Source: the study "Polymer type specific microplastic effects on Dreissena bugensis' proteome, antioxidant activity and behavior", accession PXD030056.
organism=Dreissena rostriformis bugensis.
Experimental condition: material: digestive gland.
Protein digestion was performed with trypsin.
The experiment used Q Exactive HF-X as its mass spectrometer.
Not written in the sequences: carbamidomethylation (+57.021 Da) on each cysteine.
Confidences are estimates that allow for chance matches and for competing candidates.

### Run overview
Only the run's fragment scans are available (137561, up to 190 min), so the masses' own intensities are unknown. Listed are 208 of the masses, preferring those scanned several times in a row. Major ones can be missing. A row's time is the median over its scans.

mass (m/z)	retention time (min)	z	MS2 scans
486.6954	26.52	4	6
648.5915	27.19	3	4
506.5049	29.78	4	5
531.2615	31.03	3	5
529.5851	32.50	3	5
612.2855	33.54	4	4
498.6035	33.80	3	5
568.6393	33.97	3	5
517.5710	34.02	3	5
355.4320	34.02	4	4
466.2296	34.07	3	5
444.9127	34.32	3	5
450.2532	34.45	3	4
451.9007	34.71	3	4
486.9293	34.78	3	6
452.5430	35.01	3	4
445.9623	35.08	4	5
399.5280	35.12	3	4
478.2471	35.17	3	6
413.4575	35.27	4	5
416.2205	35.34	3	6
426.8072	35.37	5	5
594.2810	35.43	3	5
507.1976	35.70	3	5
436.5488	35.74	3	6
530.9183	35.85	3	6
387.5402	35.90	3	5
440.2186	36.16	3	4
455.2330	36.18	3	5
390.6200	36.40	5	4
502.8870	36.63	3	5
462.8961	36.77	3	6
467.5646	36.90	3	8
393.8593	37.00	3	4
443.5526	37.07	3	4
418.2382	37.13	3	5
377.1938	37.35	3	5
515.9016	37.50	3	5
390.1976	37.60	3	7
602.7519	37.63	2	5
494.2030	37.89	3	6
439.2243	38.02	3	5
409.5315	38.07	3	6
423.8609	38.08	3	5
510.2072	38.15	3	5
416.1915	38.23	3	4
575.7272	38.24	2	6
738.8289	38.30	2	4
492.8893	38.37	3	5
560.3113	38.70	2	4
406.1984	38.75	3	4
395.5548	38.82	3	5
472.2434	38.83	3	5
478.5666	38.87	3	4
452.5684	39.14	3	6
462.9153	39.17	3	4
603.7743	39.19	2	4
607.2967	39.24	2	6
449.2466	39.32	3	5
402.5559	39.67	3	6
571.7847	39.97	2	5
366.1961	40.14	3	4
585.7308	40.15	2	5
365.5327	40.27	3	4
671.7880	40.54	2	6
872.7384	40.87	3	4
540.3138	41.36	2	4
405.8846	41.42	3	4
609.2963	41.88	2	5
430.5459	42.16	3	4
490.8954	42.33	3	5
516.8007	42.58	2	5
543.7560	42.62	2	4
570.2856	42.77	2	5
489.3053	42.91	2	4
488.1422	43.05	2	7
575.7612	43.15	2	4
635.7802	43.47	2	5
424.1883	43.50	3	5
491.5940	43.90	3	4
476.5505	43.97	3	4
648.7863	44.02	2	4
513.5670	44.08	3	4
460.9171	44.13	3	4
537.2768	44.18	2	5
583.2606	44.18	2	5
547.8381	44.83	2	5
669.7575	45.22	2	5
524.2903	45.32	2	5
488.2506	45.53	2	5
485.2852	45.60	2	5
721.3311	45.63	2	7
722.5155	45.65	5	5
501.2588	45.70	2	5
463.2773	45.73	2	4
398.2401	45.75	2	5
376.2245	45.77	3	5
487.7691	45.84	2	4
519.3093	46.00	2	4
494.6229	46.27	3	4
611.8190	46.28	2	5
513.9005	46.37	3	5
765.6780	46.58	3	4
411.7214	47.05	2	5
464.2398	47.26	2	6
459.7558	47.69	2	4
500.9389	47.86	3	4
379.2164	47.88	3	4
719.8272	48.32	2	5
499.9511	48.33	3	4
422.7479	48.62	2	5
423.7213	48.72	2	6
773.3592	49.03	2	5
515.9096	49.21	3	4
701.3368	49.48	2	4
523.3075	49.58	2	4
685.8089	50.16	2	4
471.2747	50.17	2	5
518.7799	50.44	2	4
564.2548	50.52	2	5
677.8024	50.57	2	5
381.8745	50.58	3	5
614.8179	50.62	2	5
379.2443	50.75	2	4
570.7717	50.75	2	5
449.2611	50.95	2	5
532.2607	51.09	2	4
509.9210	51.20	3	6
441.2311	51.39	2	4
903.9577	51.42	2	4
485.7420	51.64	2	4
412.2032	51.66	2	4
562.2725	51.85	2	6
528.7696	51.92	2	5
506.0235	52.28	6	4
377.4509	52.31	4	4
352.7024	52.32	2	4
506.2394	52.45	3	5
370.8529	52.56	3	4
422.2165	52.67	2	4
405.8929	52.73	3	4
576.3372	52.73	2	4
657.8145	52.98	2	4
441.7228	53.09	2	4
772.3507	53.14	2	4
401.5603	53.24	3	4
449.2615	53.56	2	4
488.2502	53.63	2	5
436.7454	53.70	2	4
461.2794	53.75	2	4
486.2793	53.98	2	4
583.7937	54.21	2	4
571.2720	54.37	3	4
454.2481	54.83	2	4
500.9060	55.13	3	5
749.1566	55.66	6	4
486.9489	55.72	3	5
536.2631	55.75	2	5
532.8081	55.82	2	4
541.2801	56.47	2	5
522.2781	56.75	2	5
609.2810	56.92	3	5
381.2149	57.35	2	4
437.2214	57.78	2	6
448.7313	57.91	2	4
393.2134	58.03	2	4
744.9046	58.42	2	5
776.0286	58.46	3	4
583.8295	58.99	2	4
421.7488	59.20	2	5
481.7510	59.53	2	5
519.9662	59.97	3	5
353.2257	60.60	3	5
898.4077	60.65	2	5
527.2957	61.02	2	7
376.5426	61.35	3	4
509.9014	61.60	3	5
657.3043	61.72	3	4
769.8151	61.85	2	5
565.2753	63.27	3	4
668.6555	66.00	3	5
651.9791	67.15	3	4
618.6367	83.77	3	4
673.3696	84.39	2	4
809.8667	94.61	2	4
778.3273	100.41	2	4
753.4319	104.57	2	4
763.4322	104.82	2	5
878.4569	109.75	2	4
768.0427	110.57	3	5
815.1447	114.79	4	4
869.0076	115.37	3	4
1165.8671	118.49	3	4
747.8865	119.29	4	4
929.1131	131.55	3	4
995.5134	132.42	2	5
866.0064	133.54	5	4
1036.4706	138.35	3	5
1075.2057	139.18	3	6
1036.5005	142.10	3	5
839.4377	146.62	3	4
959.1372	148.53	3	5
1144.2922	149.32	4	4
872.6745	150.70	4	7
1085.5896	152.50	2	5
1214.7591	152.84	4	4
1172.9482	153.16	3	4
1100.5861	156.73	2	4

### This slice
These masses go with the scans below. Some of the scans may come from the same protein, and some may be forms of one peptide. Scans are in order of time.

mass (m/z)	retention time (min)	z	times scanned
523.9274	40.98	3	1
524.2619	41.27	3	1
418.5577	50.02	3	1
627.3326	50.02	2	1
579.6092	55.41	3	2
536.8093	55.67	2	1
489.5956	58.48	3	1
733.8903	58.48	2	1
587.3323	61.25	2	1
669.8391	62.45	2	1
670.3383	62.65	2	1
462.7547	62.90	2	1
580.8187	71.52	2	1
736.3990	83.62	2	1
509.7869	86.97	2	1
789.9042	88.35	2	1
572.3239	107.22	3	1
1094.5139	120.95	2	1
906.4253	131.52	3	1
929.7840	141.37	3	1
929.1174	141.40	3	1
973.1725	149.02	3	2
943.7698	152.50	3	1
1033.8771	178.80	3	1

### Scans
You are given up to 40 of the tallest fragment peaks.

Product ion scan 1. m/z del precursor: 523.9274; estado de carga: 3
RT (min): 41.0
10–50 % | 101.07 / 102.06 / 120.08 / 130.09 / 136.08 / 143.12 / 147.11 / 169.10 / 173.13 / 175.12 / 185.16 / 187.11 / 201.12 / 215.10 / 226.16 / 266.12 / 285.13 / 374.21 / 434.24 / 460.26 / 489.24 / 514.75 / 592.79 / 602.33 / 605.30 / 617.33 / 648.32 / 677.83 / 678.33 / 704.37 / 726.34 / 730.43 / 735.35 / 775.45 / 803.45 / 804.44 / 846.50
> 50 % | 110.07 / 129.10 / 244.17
Peak identities: Q immonium = 101.07, H immonium = 110.07, y1 = 175.12, a2 = 187.11, b2 = 215.10, y3 = 374.21, y7++ = 434.24, y4 = 489.24, y10++ = 592.79, y5 = 602.33, y12++ = 677.83, y12++ isotope = 678.33, y13-H2O++ = 726.34, y6 = 730.43, y13++ = 735.35
Best candidate: VDGLSDDHKIDAQR via the M+1 peak
ID confidence: very high, 99%
Other contenders: n/a
Protein: Ras-related GTP-binding protein C (DPMN_109028, A0A9D4K9J7, Dreissena polymorpha)

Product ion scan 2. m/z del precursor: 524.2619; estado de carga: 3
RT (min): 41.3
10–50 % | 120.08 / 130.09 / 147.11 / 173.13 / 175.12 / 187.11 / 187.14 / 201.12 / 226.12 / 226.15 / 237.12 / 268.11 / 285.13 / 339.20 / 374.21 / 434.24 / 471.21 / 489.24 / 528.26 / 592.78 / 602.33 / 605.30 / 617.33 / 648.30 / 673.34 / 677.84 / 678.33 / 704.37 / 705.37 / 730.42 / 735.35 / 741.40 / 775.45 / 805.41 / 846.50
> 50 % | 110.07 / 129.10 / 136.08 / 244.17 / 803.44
Peak identities: H immonium = 110.07, y1 = 175.12, a2 = 187.11, y3 = 374.21, y7++ = 434.24, y4 = 489.24, y10++ = 592.78, y5 = 602.33, y12++ = 677.84, y12++ isotope = 678.33, y6 = 730.42, y13++ = 735.35
Best candidate: VDGLSDDHKIDAQR via the M+2 peak
ID confidence: very high, 99%
Other contenders: n/a
Protein: Ras-related GTP-binding protein C (DPMN_109028, A0A9D4K9J7, Dreissena polymorpha)

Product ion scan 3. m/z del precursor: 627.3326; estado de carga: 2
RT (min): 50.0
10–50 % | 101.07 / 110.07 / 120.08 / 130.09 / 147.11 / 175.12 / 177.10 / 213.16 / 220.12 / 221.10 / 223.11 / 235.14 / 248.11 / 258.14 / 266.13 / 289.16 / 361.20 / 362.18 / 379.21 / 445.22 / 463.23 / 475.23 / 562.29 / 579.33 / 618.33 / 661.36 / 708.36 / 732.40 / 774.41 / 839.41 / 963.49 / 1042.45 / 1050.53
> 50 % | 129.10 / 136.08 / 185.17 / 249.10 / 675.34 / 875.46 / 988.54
Peak identities: a1 = 101.07, H immonium = 110.07, y1 = 175.12, b2-H2O = 248.11, b2-NH3 = 249.10, int(SLG) = 258.14, b2 = 266.13, y2 = 289.16, b3-H2O = 361.20, b3-NH3 = 362.18, b3 = 379.21, b4-NH3 = 463.23, y4 = 475.23, b5-NH3 = 562.29, b5 = 579.33, parent-H2O++ = 618.33, y6 = 675.34, y7 = 774.41, y8 = 875.46, y9 = 988.54
Best candidate: QHLTVSLGENR
ID confidence: very high, 99%
Other contenders: n/a
Protein: Uncharacterized protein (DPMN_145837, A0A9D4F7H9, Dreissena polymorpha)

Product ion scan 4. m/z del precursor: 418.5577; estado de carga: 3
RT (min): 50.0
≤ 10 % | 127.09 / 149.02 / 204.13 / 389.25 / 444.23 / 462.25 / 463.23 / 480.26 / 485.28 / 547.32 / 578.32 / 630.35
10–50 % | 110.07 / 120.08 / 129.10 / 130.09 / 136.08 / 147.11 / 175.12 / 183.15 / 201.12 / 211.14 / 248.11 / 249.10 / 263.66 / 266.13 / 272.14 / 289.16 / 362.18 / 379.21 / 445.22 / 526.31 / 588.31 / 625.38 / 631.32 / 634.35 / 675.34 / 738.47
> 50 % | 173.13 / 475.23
Same neutral mass as scan 3, at another charge and at about the same time. Shared peaks include that scan's b2, b3, y1, y2, y4 and y6.
Peak identities: H immonium = 110.07, int(TV-CO) = 173.13, y1 = 175.12, int(TV) = 201.12, b2-H2O = 248.11, b2-NH3 = 249.10, b2 = 266.13, y2-NH3 = 272.14, y2 = 289.16, b3-NH3 = 362.18, b3 = 379.21, b4-H2O = 462.25, b4-NH3 = 463.23, y4 = 475.23, b4 = 480.26, y5 = 588.31, y6 = 675.34
Best candidate: QHLTVSLGENR
ID confidence: very high, 99%
Other contenders: n/a
Protein: Uncharacterized protein (DPMN_145837, A0A9D4F7H9, Dreissena polymorpha)

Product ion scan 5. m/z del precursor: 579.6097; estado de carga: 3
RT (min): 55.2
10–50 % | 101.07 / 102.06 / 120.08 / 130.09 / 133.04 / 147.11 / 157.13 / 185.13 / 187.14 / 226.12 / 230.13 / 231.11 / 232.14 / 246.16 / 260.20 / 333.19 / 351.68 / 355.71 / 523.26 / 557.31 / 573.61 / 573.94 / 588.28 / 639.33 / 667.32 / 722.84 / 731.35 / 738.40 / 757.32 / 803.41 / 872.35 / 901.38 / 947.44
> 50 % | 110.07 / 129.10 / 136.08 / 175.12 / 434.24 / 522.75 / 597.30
Peak identities: a1 = 101.07, E immonium = 102.06, F immonium = 120.08, y1 = 175.12, y5++ = 351.68, y8++ = 522.75, parent-H2O+++ = 573.61, parent-H2O+++ isotope = 573.94, y9++ = 588.28, y11++ = 667.32, y12-NH3++ = 722.84, y12++ = 731.35
Best candidate: QFQSAMNIDQENRR
ID confidence: high, 90%
Other contenders: n/a
Protein: J domain-containing protein (DPMN_133237, A0A9D4FWL6, Dreissena polymorpha)

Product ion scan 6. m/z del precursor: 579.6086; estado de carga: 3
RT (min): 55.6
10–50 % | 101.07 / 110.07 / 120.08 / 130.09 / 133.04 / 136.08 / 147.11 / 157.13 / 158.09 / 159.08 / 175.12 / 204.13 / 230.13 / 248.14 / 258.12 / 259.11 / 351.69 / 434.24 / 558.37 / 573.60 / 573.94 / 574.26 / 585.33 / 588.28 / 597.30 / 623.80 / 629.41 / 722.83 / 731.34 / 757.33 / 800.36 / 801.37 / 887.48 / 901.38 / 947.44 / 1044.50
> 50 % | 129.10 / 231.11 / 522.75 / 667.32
Same precursor as scan 5 and at about the same time. Shared peaks include that scan's y1, y5++, y9++, y11++ and y12++.
Peak identities: a1 = 101.07, F immonium = 120.08, y1-NH3 = 158.09, int(SA) = 159.08, y1 = 175.12, a2 = 248.14, b2-H2O = 258.12, b2-NH3 = 259.11, y5++ = 351.69, parent-H2O+++ = 573.60, parent-NH3+++ = 573.94, y9++ = 588.28, y10++ = 623.80, y11++ = 667.32, y12-NH3++ = 722.83, y12++ = 731.34, y6-NH3 = 800.36
Best candidate: QFQSAMNIDQENRR
ID confidence: very high, 99%
Other contenders: n/a
Protein: J domain-containing protein (DPMN_133237, A0A9D4FWL6, Dreissena polymorpha)

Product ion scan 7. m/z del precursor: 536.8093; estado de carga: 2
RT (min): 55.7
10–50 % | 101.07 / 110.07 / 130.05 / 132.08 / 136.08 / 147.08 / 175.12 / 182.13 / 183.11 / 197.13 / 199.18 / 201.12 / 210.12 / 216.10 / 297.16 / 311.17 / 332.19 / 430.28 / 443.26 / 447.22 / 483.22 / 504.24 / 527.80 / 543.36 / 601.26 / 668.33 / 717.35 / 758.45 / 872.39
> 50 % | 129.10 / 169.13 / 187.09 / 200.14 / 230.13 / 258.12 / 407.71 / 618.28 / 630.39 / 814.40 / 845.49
Peak identities: a1 = 101.07, y1 = 175.12, a2 = 200.14, b2-H2O = 210.12, b3-H2O = 297.16, y4 = 430.28, parent-H2O++ = 527.80, y5 = 543.36, y6 = 630.39, y7 = 758.45, y8 = 845.49
Best candidate: QVSQSLAIAR
ID confidence: very high, 99%
Other contenders: n/a
Protein: Uncharacterized protein (DPMN_143525, A0A9D4GGD7, Dreissena polymorpha)

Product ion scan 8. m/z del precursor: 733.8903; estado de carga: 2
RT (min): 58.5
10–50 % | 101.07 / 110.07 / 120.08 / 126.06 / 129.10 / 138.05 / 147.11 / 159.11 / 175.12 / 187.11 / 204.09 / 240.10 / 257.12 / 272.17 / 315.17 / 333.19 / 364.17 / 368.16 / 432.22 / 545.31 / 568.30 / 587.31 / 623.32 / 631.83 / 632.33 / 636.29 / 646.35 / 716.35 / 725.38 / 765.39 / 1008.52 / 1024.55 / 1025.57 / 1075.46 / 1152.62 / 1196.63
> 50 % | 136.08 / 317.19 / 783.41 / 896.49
Peak identities: Q immonium = 101.07, H immonium = 110.07, a2 = 159.11, y1 = 175.12, b2 = 187.11, int(QQ) = 257.12, b3 = 315.17, y3 = 317.19, y4 = 432.22, y5 = 545.31, y10-NH3++ = 568.30, y11-H2O++ = 631.83, y11-NH3++ = 632.33, y6 = 646.35, parent-NH3++ = 725.38, y7-H2O = 765.39, y7 = 783.41, y8 = 896.49, y9 = 1024.55, y10 = 1152.62
Best candidate: SVQQQLHTLDAAR
ID confidence: very high, 99%
Other contenders: n/a
Protein: Uncharacterized protein (DPMN_145837, A0A9D4F7H9, Dreissena polymorpha)

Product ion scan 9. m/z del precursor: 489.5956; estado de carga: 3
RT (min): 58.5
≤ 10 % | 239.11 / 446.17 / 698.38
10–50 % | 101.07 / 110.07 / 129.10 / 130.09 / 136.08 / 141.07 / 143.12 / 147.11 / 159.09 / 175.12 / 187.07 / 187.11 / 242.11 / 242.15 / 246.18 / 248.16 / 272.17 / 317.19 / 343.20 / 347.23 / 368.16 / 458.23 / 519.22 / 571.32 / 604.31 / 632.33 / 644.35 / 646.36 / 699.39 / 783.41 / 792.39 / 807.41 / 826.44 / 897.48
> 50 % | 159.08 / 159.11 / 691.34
Same neutral mass as scan 8, at another charge and at about the same time. Shared peaks include scan 8's b2, y1, y3, y6 and y7.
Peak identities: Q immonium = 101.07, H immonium = 110.07, a2 = 159.11, y1 = 175.12, b2 = 187.11, y3 = 317.19, y11-NH3++ = 632.33, y6 = 646.36, y7 = 783.41
Best candidate: SVQQQLHTLDAAR
ID confidence: high, 90%
Other contenders: n/a
Protein: Uncharacterized protein (DPMN_145837, A0A9D4F7H9, Dreissena polymorpha)

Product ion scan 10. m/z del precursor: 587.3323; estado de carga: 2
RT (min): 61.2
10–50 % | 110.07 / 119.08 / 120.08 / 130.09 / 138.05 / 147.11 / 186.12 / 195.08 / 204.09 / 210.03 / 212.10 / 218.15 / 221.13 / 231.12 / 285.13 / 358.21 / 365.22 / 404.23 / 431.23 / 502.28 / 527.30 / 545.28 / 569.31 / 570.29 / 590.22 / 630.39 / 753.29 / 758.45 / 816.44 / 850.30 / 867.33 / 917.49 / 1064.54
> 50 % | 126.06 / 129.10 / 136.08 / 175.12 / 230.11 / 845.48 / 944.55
Compared with scan 7, this peptide measures about 101.05 Da heavier. Shared peaks include scan 7's y1, y6, y7 and y8.
Peak identities: y1 = 175.12, b2-H2O = 212.10, b2 = 230.11, y6 = 630.39, y7 = 758.45, y8 = 845.48, y9 = 944.55
Best candidate: TQVSQSLAIAR
ID confidence: very high, 99%
Other contenders: n/a
Protein: Uncharacterized protein (DPMN_143525, A0A9D4GGD7, Dreissena polymorpha)

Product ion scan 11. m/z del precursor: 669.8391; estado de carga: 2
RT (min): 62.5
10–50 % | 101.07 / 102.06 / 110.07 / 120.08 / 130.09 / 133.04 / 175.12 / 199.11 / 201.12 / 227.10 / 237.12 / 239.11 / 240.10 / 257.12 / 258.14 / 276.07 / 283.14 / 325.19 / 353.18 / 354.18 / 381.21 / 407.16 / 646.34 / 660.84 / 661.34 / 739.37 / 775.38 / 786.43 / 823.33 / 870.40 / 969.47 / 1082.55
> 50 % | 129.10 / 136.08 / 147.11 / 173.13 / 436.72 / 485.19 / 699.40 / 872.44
Peak identities: a1 = 101.07, E immonium = 102.06, y1-H2O = 129.10, y1-NH3 = 130.09, Y immonium = 136.08, y1 = 147.11, y2-NH3 = 201.12, b2-H2O = 239.11, b2-NH3 = 240.10, b2 = 257.12, b3-NH3 = 353.18, y3 = 381.21, parent-H2O++ = 660.84, parent-H2O++ isotope = 661.34, y6 = 739.37, y7 = 870.40, y8 = 969.47, y9 = 1082.55
Best candidate: QQIVMTEQYAK
ID confidence: very high, 99%
Other contenders: n/a
Protein: Uncharacterized protein (DPMN_135828, A0A9D4JD94, Dreissena polymorpha)

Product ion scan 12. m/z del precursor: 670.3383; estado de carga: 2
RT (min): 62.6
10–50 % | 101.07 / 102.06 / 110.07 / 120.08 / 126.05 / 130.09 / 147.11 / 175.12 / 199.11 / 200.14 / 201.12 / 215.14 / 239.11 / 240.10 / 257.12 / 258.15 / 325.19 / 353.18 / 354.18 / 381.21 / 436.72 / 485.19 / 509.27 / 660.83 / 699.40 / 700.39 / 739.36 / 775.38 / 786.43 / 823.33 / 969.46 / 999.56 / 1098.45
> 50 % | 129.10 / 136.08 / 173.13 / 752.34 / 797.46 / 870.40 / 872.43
Peak identities: a1 = 101.07, E immonium = 102.06, y1-H2O = 129.10, y1-NH3 = 130.09, Y immonium = 136.08, y1 = 147.11, y2-H2O = 200.14, y2-NH3 = 201.12, b2-H2O = 239.11, b2-NH3 = 240.10, b2 = 257.12, b3-NH3 = 353.18, y3 = 381.21, y4 = 509.27, parent-H2O++ = 660.83, y6 = 739.36, y7 = 870.40, y8 = 969.46
Best candidate: QQIVMTEQYAK via the M+1 peak
ID confidence: very high, 99%
Other contenders: n/a
Protein: Uncharacterized protein (DPMN_135828, A0A9D4JD94, Dreissena polymorpha)

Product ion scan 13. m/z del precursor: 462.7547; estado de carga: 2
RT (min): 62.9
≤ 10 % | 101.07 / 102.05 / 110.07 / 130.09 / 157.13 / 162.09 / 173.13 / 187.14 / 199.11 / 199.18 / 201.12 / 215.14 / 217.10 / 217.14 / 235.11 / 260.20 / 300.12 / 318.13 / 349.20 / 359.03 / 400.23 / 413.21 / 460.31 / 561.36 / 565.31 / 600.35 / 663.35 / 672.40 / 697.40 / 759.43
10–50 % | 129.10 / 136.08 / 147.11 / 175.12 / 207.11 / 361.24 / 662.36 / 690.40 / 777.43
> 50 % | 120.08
Peak identities: E immonium = 102.05, F immonium = 120.08, y1-H2O = 129.10, y1-NH3 = 130.09, y1 = 147.11, int(TV-CO) = 173.13, int(TL-CO) = 187.14, int(TV) = 201.12, a2 = 207.11, int(TL) = 215.14, b2-H2O = 217.10, b2 = 235.11, y2 = 260.20, int(SET-H2O) = 300.12, int(SET) = 318.13, y3 = 361.24, y4 = 460.31, y5 = 561.36, y6-H2O = 672.40, y6 = 690.40, y7-H2O = 759.43, y7 = 777.43
Best candidate: FSETVTLK
ID confidence: very high, 99%
Other contenders: n/a
Protein: Uncharacterized protein (DPMN_145837, A0A9D4F7H9, Dreissena polymorpha)

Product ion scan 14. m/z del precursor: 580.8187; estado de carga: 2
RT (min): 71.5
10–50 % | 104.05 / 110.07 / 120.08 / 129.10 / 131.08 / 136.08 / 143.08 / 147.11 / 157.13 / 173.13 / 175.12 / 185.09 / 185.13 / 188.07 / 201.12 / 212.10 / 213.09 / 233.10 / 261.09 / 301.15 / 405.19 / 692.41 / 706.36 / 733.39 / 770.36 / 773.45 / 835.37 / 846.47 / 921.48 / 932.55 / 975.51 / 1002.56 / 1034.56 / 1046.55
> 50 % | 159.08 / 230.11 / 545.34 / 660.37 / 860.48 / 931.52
Peak identities: a2 = 131.08, int(AA) = 143.08, b2 = 159.08, int(SI-CO) = 173.13, y1 = 175.12, int(SI) = 201.12, b3-H2O = 212.10, b3 = 230.11, b4 = 301.15, y5 = 545.34, y6 = 660.37, y7 = 773.45, y8 = 860.48, y9 = 931.52, y10 = 1002.56
Best candidate: SAAASIDGSIIR
ID confidence: very high, 99%
Other contenders: n/a
Protein: Uncharacterized protein (DPMN_145837, A0A9D4F7H9, Dreissena polymorpha)

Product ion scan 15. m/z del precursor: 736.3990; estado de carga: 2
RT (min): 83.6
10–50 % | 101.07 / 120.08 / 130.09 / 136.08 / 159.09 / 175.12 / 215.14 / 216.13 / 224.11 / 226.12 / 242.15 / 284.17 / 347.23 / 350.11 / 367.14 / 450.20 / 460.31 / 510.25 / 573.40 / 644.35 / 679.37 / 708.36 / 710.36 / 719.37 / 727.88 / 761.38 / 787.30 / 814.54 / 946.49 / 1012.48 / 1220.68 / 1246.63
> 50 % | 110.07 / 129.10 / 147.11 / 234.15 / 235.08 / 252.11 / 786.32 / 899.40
Peak identities: Q immonium = 101.07, H immonium = 110.07, y1-H2O = 129.10, y1-NH3 = 130.09, Y immonium = 136.08, y1 = 147.11, y2-H2O = 216.13, a2 = 224.11, y2 = 234.15, b2-NH3 = 235.08, int(GAI) = 242.15, b2 = 252.11, y3 = 347.23, b3-NH3 = 350.11, b3 = 367.14, b8++ = 450.20, y4 = 460.31, y5 = 573.40, y12++ = 679.37, parent-NH3++ = 727.88, b7 = 786.32, y8 = 814.54, b8 = 899.40, b9 = 1012.48, y11 = 1220.68
Best candidate: NHDYQGAIILLSK
ID confidence: very high, 99%
Other contenders: n/a
Protein: J domain-containing protein (DPMN_133237, A0A9D4FWL6, Dreissena polymorpha)

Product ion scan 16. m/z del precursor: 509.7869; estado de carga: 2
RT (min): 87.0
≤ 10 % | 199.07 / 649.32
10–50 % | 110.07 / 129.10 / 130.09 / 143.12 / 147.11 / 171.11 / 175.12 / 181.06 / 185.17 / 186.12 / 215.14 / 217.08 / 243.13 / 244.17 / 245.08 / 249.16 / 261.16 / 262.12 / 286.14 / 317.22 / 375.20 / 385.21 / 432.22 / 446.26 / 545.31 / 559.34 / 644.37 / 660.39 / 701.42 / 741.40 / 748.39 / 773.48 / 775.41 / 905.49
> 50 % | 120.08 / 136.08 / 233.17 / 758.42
Peak identities: F immonium = 120.08, y1 = 175.12, a2 = 233.17, b2 = 261.16, int(FN) = 262.12, b3 = 375.20, y3 = 432.22, y4 = 545.31, y5 = 644.37, y6 = 758.42, y7 = 905.49
Best candidate: LFNVLQER
ID confidence: very high, 98%
Other contenders: n/a
Protein: Uncharacterized protein (DPMN_145837, A0A9D4F7H9, Dreissena polymorpha)

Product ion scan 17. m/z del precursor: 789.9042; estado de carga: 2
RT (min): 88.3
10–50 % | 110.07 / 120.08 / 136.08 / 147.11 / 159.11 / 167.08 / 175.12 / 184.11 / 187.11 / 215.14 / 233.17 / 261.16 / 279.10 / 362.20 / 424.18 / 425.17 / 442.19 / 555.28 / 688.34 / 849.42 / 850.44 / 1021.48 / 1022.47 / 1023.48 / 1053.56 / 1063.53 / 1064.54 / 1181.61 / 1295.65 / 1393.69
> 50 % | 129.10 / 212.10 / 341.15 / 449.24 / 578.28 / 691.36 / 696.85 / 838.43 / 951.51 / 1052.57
Peak identities: F immonium = 120.08, y1-H2O = 129.10, y1 = 147.11, a2 = 159.11, int(PN-CO) = 184.11, b2 = 187.11, int(PN) = 212.10, int(TL) = 215.14, y2 = 261.16, int(PNE) = 341.15, y3 = 362.20, int(PNET) = 442.19, y4 = 449.24, int(PNETL) = 555.28, y5 = 578.28, y12-NH3++ = 688.34, y6 = 691.36, y12++ = 696.85, y7 = 838.43, y8 = 951.51, y9 = 1052.57, y10 = 1181.61, y11 = 1295.65
Best candidate: VSPNETLFLESTNK
ID confidence: very high, 99%
Other contenders: n/a
Protein: Ras-related GTP-binding protein C (DPMN_109028, A0A9D4K9J7, Dreissena polymorpha)

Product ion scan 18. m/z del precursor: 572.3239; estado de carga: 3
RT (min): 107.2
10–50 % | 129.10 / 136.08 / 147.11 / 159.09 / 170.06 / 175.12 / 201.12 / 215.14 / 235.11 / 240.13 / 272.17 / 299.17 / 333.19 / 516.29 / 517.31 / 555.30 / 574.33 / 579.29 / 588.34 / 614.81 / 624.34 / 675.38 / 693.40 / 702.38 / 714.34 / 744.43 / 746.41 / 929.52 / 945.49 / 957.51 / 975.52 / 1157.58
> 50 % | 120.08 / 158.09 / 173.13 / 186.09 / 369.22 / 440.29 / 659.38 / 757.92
Peak identities: F immonium = 120.08, y1-NH3 = 158.09, a2 = 173.13, y1 = 175.12, b2 = 201.12, int(LT) = 215.14, y4 = 517.31, b10-H2O++ = 555.30, y5 = 588.34, y6 = 659.38, y12++ = 693.40, y13++ = 757.92, a8 = 929.52, b8 = 957.51
Best candidate: SIELRPNFVAALTQR
ID confidence: very high, 98%
Other contenders: n/a
Protein: J domain-containing protein (DPMN_133237, A0A9D4FWL6, Dreissena polymorpha)

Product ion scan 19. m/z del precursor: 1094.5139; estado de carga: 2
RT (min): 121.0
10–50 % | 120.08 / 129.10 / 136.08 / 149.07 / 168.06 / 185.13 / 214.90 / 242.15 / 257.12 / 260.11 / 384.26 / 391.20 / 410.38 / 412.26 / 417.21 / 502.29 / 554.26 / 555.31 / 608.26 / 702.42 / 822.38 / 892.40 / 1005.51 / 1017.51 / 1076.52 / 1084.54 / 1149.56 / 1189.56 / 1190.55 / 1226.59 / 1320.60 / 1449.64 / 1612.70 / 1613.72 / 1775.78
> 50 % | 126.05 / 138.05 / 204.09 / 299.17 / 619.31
Peak identities: y1-H2O = 129.10, Y immonium = 136.08, b2 = 185.13, b3 = 299.17, a4 = 384.26, int(NLY) = 391.20, b4 = 412.26, y4 = 502.29, int(NLYY) = 554.26, y9 = 1017.51, y11 = 1189.56, y11 isotope = 1190.55, y12 = 1320.60, y13 = 1449.64, y14 = 1612.70, y15 = 1775.78
Best candidate: LANLYYEMGDADESLNQIK via the M+1 peak
ID confidence: very high, 99%
Other contenders: n/a
Protein: J domain-containing protein (DPMN_133237, A0A9D4FWL6, Dreissena polymorpha)

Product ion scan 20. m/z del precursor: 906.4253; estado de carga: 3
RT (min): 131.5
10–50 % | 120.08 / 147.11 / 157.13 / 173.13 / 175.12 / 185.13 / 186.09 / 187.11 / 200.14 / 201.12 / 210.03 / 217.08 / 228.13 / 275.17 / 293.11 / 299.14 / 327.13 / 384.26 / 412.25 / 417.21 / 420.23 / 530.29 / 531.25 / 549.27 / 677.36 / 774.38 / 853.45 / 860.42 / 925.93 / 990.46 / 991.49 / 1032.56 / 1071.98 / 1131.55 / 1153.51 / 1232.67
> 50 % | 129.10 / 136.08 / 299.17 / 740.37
Peak identities: y1-H2O = 129.10, Y immonium = 136.08, y1 = 147.11, a2 = 157.13, int(SL-CO) = 173.13, b2 = 185.13, int(AN) = 186.09, int(NL-CO) = 200.14, int(SL) = 201.12, int(ES) = 217.08, int(NL) = 228.13, int(YE) = 293.11, int(YY-CO) = 299.14, b3 = 299.17, int(YY) = 327.13, a4 = 384.26, b4 = 412.25, y3 = 420.23, y4-H2O = 531.25, y4 = 549.27, y5 = 677.36, y13++ = 774.38, y15++ = 860.42, y16++ = 925.93, y17++ = 990.46, y8 = 1032.56, y18++ = 1071.98, y19++ = 1153.51, y10 = 1232.67
Best candidate: LANLYYEMGDADESLNQIKECLK
ID confidence: high, 90%
Other contenders: n/a
Protein: J domain-containing protein (DPMN_133237, A0A9D4FWL6, Dreissena polymorpha)

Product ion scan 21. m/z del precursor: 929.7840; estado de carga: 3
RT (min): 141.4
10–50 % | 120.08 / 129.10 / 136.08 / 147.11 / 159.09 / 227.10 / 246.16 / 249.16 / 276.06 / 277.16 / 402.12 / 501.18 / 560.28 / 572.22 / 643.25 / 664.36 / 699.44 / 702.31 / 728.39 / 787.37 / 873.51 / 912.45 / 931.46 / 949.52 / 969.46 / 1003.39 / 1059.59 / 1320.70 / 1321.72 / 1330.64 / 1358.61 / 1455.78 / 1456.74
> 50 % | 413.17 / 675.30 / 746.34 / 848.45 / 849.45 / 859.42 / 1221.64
Peak identities: Y immonium = 136.08, y2 = 246.16, int(PEAD) = 413.17, y5 = 560.28, y6 = 675.30, b7 = 702.31, y7 = 746.34, y8 = 859.42, b9 = 912.45, b13 = 1330.64
Best candidate: LGPSMTDPIGPYTPEADLALADAQDAR via the M+2 peak
ID confidence: high, 90%
Other contenders: n/a
Protein: Uncharacterized protein (DPMN_145837, A0A9D4F7H9, Dreissena polymorpha)

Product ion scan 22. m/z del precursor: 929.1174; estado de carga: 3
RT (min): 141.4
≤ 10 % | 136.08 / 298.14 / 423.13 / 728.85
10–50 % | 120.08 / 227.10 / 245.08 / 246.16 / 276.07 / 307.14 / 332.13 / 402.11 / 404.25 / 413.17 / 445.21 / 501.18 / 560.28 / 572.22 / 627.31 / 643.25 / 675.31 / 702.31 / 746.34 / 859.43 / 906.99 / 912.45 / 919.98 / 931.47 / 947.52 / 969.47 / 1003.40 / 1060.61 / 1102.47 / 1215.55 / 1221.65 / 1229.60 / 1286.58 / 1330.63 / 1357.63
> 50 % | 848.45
Peak identities: Y immonium = 136.08, y2 = 246.16, int(PEA) = 298.14, int(PEAD) = 413.17, y5 = 560.28, y6 = 675.31, b7 = 702.31, y7 = 746.34, y8 = 859.43, b9 = 912.45, b10 = 969.47, b12 = 1229.60, b13 = 1330.63
Best candidate: LGPSMTDPIGPYTPEADLALADAQDAR
ID confidence: high, 90%
Other contenders: n/a
Protein: Uncharacterized protein (DPMN_145837, A0A9D4F7H9, Dreissena polymorpha)
Likely co-fragmented peptide: DCFEDELVPAFETVGK (2+), giving b2 = 276.07, y4 = 404.25, b3 = 423.13, y8 = 848.45, y9 = 947.52, y10 = 1060.61

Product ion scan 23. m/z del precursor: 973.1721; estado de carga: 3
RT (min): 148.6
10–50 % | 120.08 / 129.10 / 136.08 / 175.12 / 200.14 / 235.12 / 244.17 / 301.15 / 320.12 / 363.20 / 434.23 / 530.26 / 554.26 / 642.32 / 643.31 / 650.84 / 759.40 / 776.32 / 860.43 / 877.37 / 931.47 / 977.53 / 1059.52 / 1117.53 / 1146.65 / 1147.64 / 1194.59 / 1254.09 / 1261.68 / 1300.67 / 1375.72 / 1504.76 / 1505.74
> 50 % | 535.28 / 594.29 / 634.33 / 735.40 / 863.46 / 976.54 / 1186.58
Peak identities: y1 = 175.12, b2 = 235.12, y3 = 363.20, y4 = 434.23, b10++ = 530.26, y5 = 535.28, int(PEAQQ) = 554.26, b11++ = 594.29, b6 = 634.33, b12-NH3++ = 642.32, b12++ = 650.84, y7 = 735.40, b8 = 860.43, y8 = 863.46, b9 = 931.47, y9 = 976.54, b10 = 1059.52, y11 = 1146.65, y12 = 1261.68, b12 = 1300.67, y14 = 1375.72, y15 = 1504.76
Best candidate: HPGTQLPEAQQIIEGGDGLLQSLTATSR
ID confidence: very high, 99%
Other contenders: n/a
Protein: Uncharacterized protein (DPMN_145837, A0A9D4F7H9, Dreissena polymorpha)

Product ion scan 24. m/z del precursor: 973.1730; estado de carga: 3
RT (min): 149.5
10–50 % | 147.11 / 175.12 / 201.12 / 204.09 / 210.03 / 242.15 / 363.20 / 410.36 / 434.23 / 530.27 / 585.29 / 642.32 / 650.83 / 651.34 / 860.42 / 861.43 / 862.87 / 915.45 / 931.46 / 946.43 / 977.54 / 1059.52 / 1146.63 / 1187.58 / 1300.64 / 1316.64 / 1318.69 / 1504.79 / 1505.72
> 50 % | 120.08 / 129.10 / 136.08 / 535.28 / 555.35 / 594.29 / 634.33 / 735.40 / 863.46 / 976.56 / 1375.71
Same precursor as scan 23. Recurring here: scan 23's y4, y5, y7, y8, y9, y11, y14 and y15.
Peak identities: y1 = 175.12, int(SL) = 201.12, int(QL) = 242.15, y3 = 363.20, y4 = 434.23, b10++ = 530.27, y5 = 535.28, b11-H2O++ = 585.29, b11++ = 594.29, b6 = 634.33, b12-NH3++ = 642.32, b12++ = 650.83, y13-NH3++ = 651.34, y7 = 735.40, b8 = 860.42, y8 = 863.46, b9 = 931.46, y9 = 976.56, b10 = 1059.52, y11 = 1146.63, b11 = 1187.58, y13 = 1318.69, y14 = 1375.71, y15 = 1504.79
Best candidate: HPGTQLPEAQQIIEGGDGLLQSLTATSR
ID confidence: very high, 99%
Other contenders: n/a
Protein: Uncharacterized protein (DPMN_145837, A0A9D4F7H9, Dreissena polymorpha)

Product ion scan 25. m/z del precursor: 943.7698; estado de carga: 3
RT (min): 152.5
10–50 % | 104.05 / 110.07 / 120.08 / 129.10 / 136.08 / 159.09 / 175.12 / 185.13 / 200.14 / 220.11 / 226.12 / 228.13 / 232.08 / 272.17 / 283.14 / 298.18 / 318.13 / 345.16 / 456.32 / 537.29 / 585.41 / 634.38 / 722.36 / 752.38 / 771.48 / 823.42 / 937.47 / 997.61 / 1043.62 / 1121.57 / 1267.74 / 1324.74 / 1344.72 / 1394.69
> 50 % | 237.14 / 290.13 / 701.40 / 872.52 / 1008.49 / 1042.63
Peak identities: M immonium = 104.05, H immonium = 110.07, W immonium = 159.09, y1 = 175.12, int(GPA) = 226.12, int(QGP) = 283.14, a2 = 290.13, b2 = 318.13, y5 = 537.29, y7 = 722.36, y8 = 823.42, y9 = 937.47, y10 = 1008.49, y11 = 1121.57, y13 = 1394.69
Best candidate: MWTTNGLQADWMCLLANTGQGPAHR
ID confidence: high, 90%
Other contenders: n/a
Protein: IVD dehydrogenase (DPMN_078239, A0A9D3YQ67, Dreissena polymorpha)

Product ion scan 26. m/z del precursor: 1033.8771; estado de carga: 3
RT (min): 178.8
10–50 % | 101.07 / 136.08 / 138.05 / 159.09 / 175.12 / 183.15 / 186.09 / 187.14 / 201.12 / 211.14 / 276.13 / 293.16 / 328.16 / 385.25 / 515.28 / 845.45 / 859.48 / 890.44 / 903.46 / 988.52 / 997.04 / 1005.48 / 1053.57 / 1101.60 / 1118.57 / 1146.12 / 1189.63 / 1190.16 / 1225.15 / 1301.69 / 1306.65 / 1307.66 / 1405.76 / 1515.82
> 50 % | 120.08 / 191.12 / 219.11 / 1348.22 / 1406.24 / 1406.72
Peak identities: Q immonium = 101.07, F immonium = 120.08, Y immonium = 136.08, y1 = 175.12, int(PI-CO) = 183.15, int(GQ) = 186.09, a2 = 191.12, int(TV) = 201.12, int(PI) = 211.14, b2 = 219.11, b3 = 276.13, y7 = 859.48, y8 = 988.52, y9 = 1101.60, y11 = 1301.69, y23++ = 1348.22, b25++ = 1406.24, y13 = 1515.82
Best candidate: AFGQPILNNQTVHYTLAELETEVELLR via the M+1 peak
ID confidence: high, 90%
Other contenders: n/a
Protein: IVD dehydrogenase (DPMN_078239, A0A9D3YQ67, Dreissena polymorpha)

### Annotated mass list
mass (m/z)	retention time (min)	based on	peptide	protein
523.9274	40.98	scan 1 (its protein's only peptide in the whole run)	VDGLSDDHKIDAQR via the M+1 peak	Ras-related GTP-binding protein C (A0A9D4K9J7) (rests on one peptide)
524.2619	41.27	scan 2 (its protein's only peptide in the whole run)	VDGLSDDHKIDAQR via the M+2 peak	Ras-related GTP-binding protein C (A0A9D4K9J7) (rests on one peptide)
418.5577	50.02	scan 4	QHLTVSLGENR	Uncharacterized protein (A0A9D4F7H9)
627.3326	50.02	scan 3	QHLTVSLGENR	Uncharacterized protein (A0A9D4F7H9)
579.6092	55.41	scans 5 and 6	QFQSAMNIDQENRR	J domain-containing protein (A0A9D4FWL6)
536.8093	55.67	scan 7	QVSQSLAIAR	Uncharacterized protein (A0A9D4GGD7)
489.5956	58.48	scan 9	SVQQQLHTLDAAR	Uncharacterized protein (A0A9D4F7H9)
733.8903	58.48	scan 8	SVQQQLHTLDAAR	Uncharacterized protein (A0A9D4F7H9)
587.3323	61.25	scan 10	TQVSQSLAIAR	Uncharacterized protein (A0A9D4GGD7)
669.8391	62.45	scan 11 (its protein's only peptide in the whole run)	QQIVMTEQYAK	Uncharacterized protein (A0A9D4JD94) (rests on one peptide)
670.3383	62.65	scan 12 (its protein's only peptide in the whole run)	QQIVMTEQYAK via the M+1 peak	Uncharacterized protein (A0A9D4JD94) (rests on one peptide)
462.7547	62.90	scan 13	FSETVTLK	Uncharacterized protein (A0A9D4F7H9)
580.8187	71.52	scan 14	SAAASIDGSIIR	Uncharacterized protein (A0A9D4F7H9)
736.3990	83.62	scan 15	NHDYQGAIILLSK	J domain-containing protein (A0A9D4FWL6)
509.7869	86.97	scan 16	LFNVLQER	Uncharacterized protein (A0A9D4F7H9)
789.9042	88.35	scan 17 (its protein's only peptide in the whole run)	VSPNETLFLESTNK	Ras-related GTP-binding protein C (A0A9D4K9J7) (rests on one peptide)
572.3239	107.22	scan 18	SIELRPNFVAALTQR	J domain-containing protein (A0A9D4FWL6)
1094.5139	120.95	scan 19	LANLYYEMGDADESLNQIK via the M+1 peak	J domain-containing protein (A0A9D4FWL6)
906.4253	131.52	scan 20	LANLYYEMGDADESLNQIKECLK	J domain-containing protein (A0A9D4FWL6)
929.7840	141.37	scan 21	LGPSMTDPIGPYTPEADLALADAQDAR via the M+2 peak	Uncharacterized protein (A0A9D4F7H9)
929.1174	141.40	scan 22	LGPSMTDPIGPYTPEADLALADAQDAR	Uncharacterized protein (A0A9D4F7H9)
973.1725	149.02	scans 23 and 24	HPGTQLPEAQQIIEGGDGLLQSLTATSR	Uncharacterized protein (A0A9D4F7H9)
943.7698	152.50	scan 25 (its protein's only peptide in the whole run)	MWTTNGLQADWMCLLANTGQGPAHR	IVD dehydrogenase (A0A9D3YQ67) (rests on one peptide)
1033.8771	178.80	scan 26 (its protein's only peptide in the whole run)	AFGQPILNNQTVHYTLAELETEVELLR via the M+1 peak	IVD dehydrogenase (A0A9D3YQ67) (rests on one peptide)

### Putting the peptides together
- Scans 1, 2 and 17: 2 peptides of Ras-related GTP-binding protein C (DPMN_109028, A0A9D4K9J7, Dreissena polymorpha). These scans cover residues 64-77 and 159-172 of its 352 residues.
- Scans 3, 4, 8, 9, 13, 14, 16, 21, 22, 23 and 24: 7 peptides of Uncharacterized protein (DPMN_145837, A0A9D4F7H9, Dreissena polymorpha). These scans cover residues 154-166, 169-176, 214-240, 276-294, 340-367 and 387-398 of its 414 residues.
- Scans 5, 6, 15, 18, 19 and 20: 5 peptides of J domain-containing protein (DPMN_133237, A0A9D4FWL6, Dreissena polymorpha). These scans cover residues 97-111, 167-179, 228-250 and 362-375 of its 455 residues.
- Scans 7 and 10: 2 peptides of Uncharacterized protein (DPMN_143525, A0A9D4GGD7, Dreissena polymorpha). These scans cover residues 60-70 of its 199 residues.
- Scans 25 and 26: 2 peptides of IVD dehydrogenase (DPMN_078239, A0A9D3YQ67, Dreissena polymorpha). These scans cover residues 98-122 and 213-239 of its 331 residues.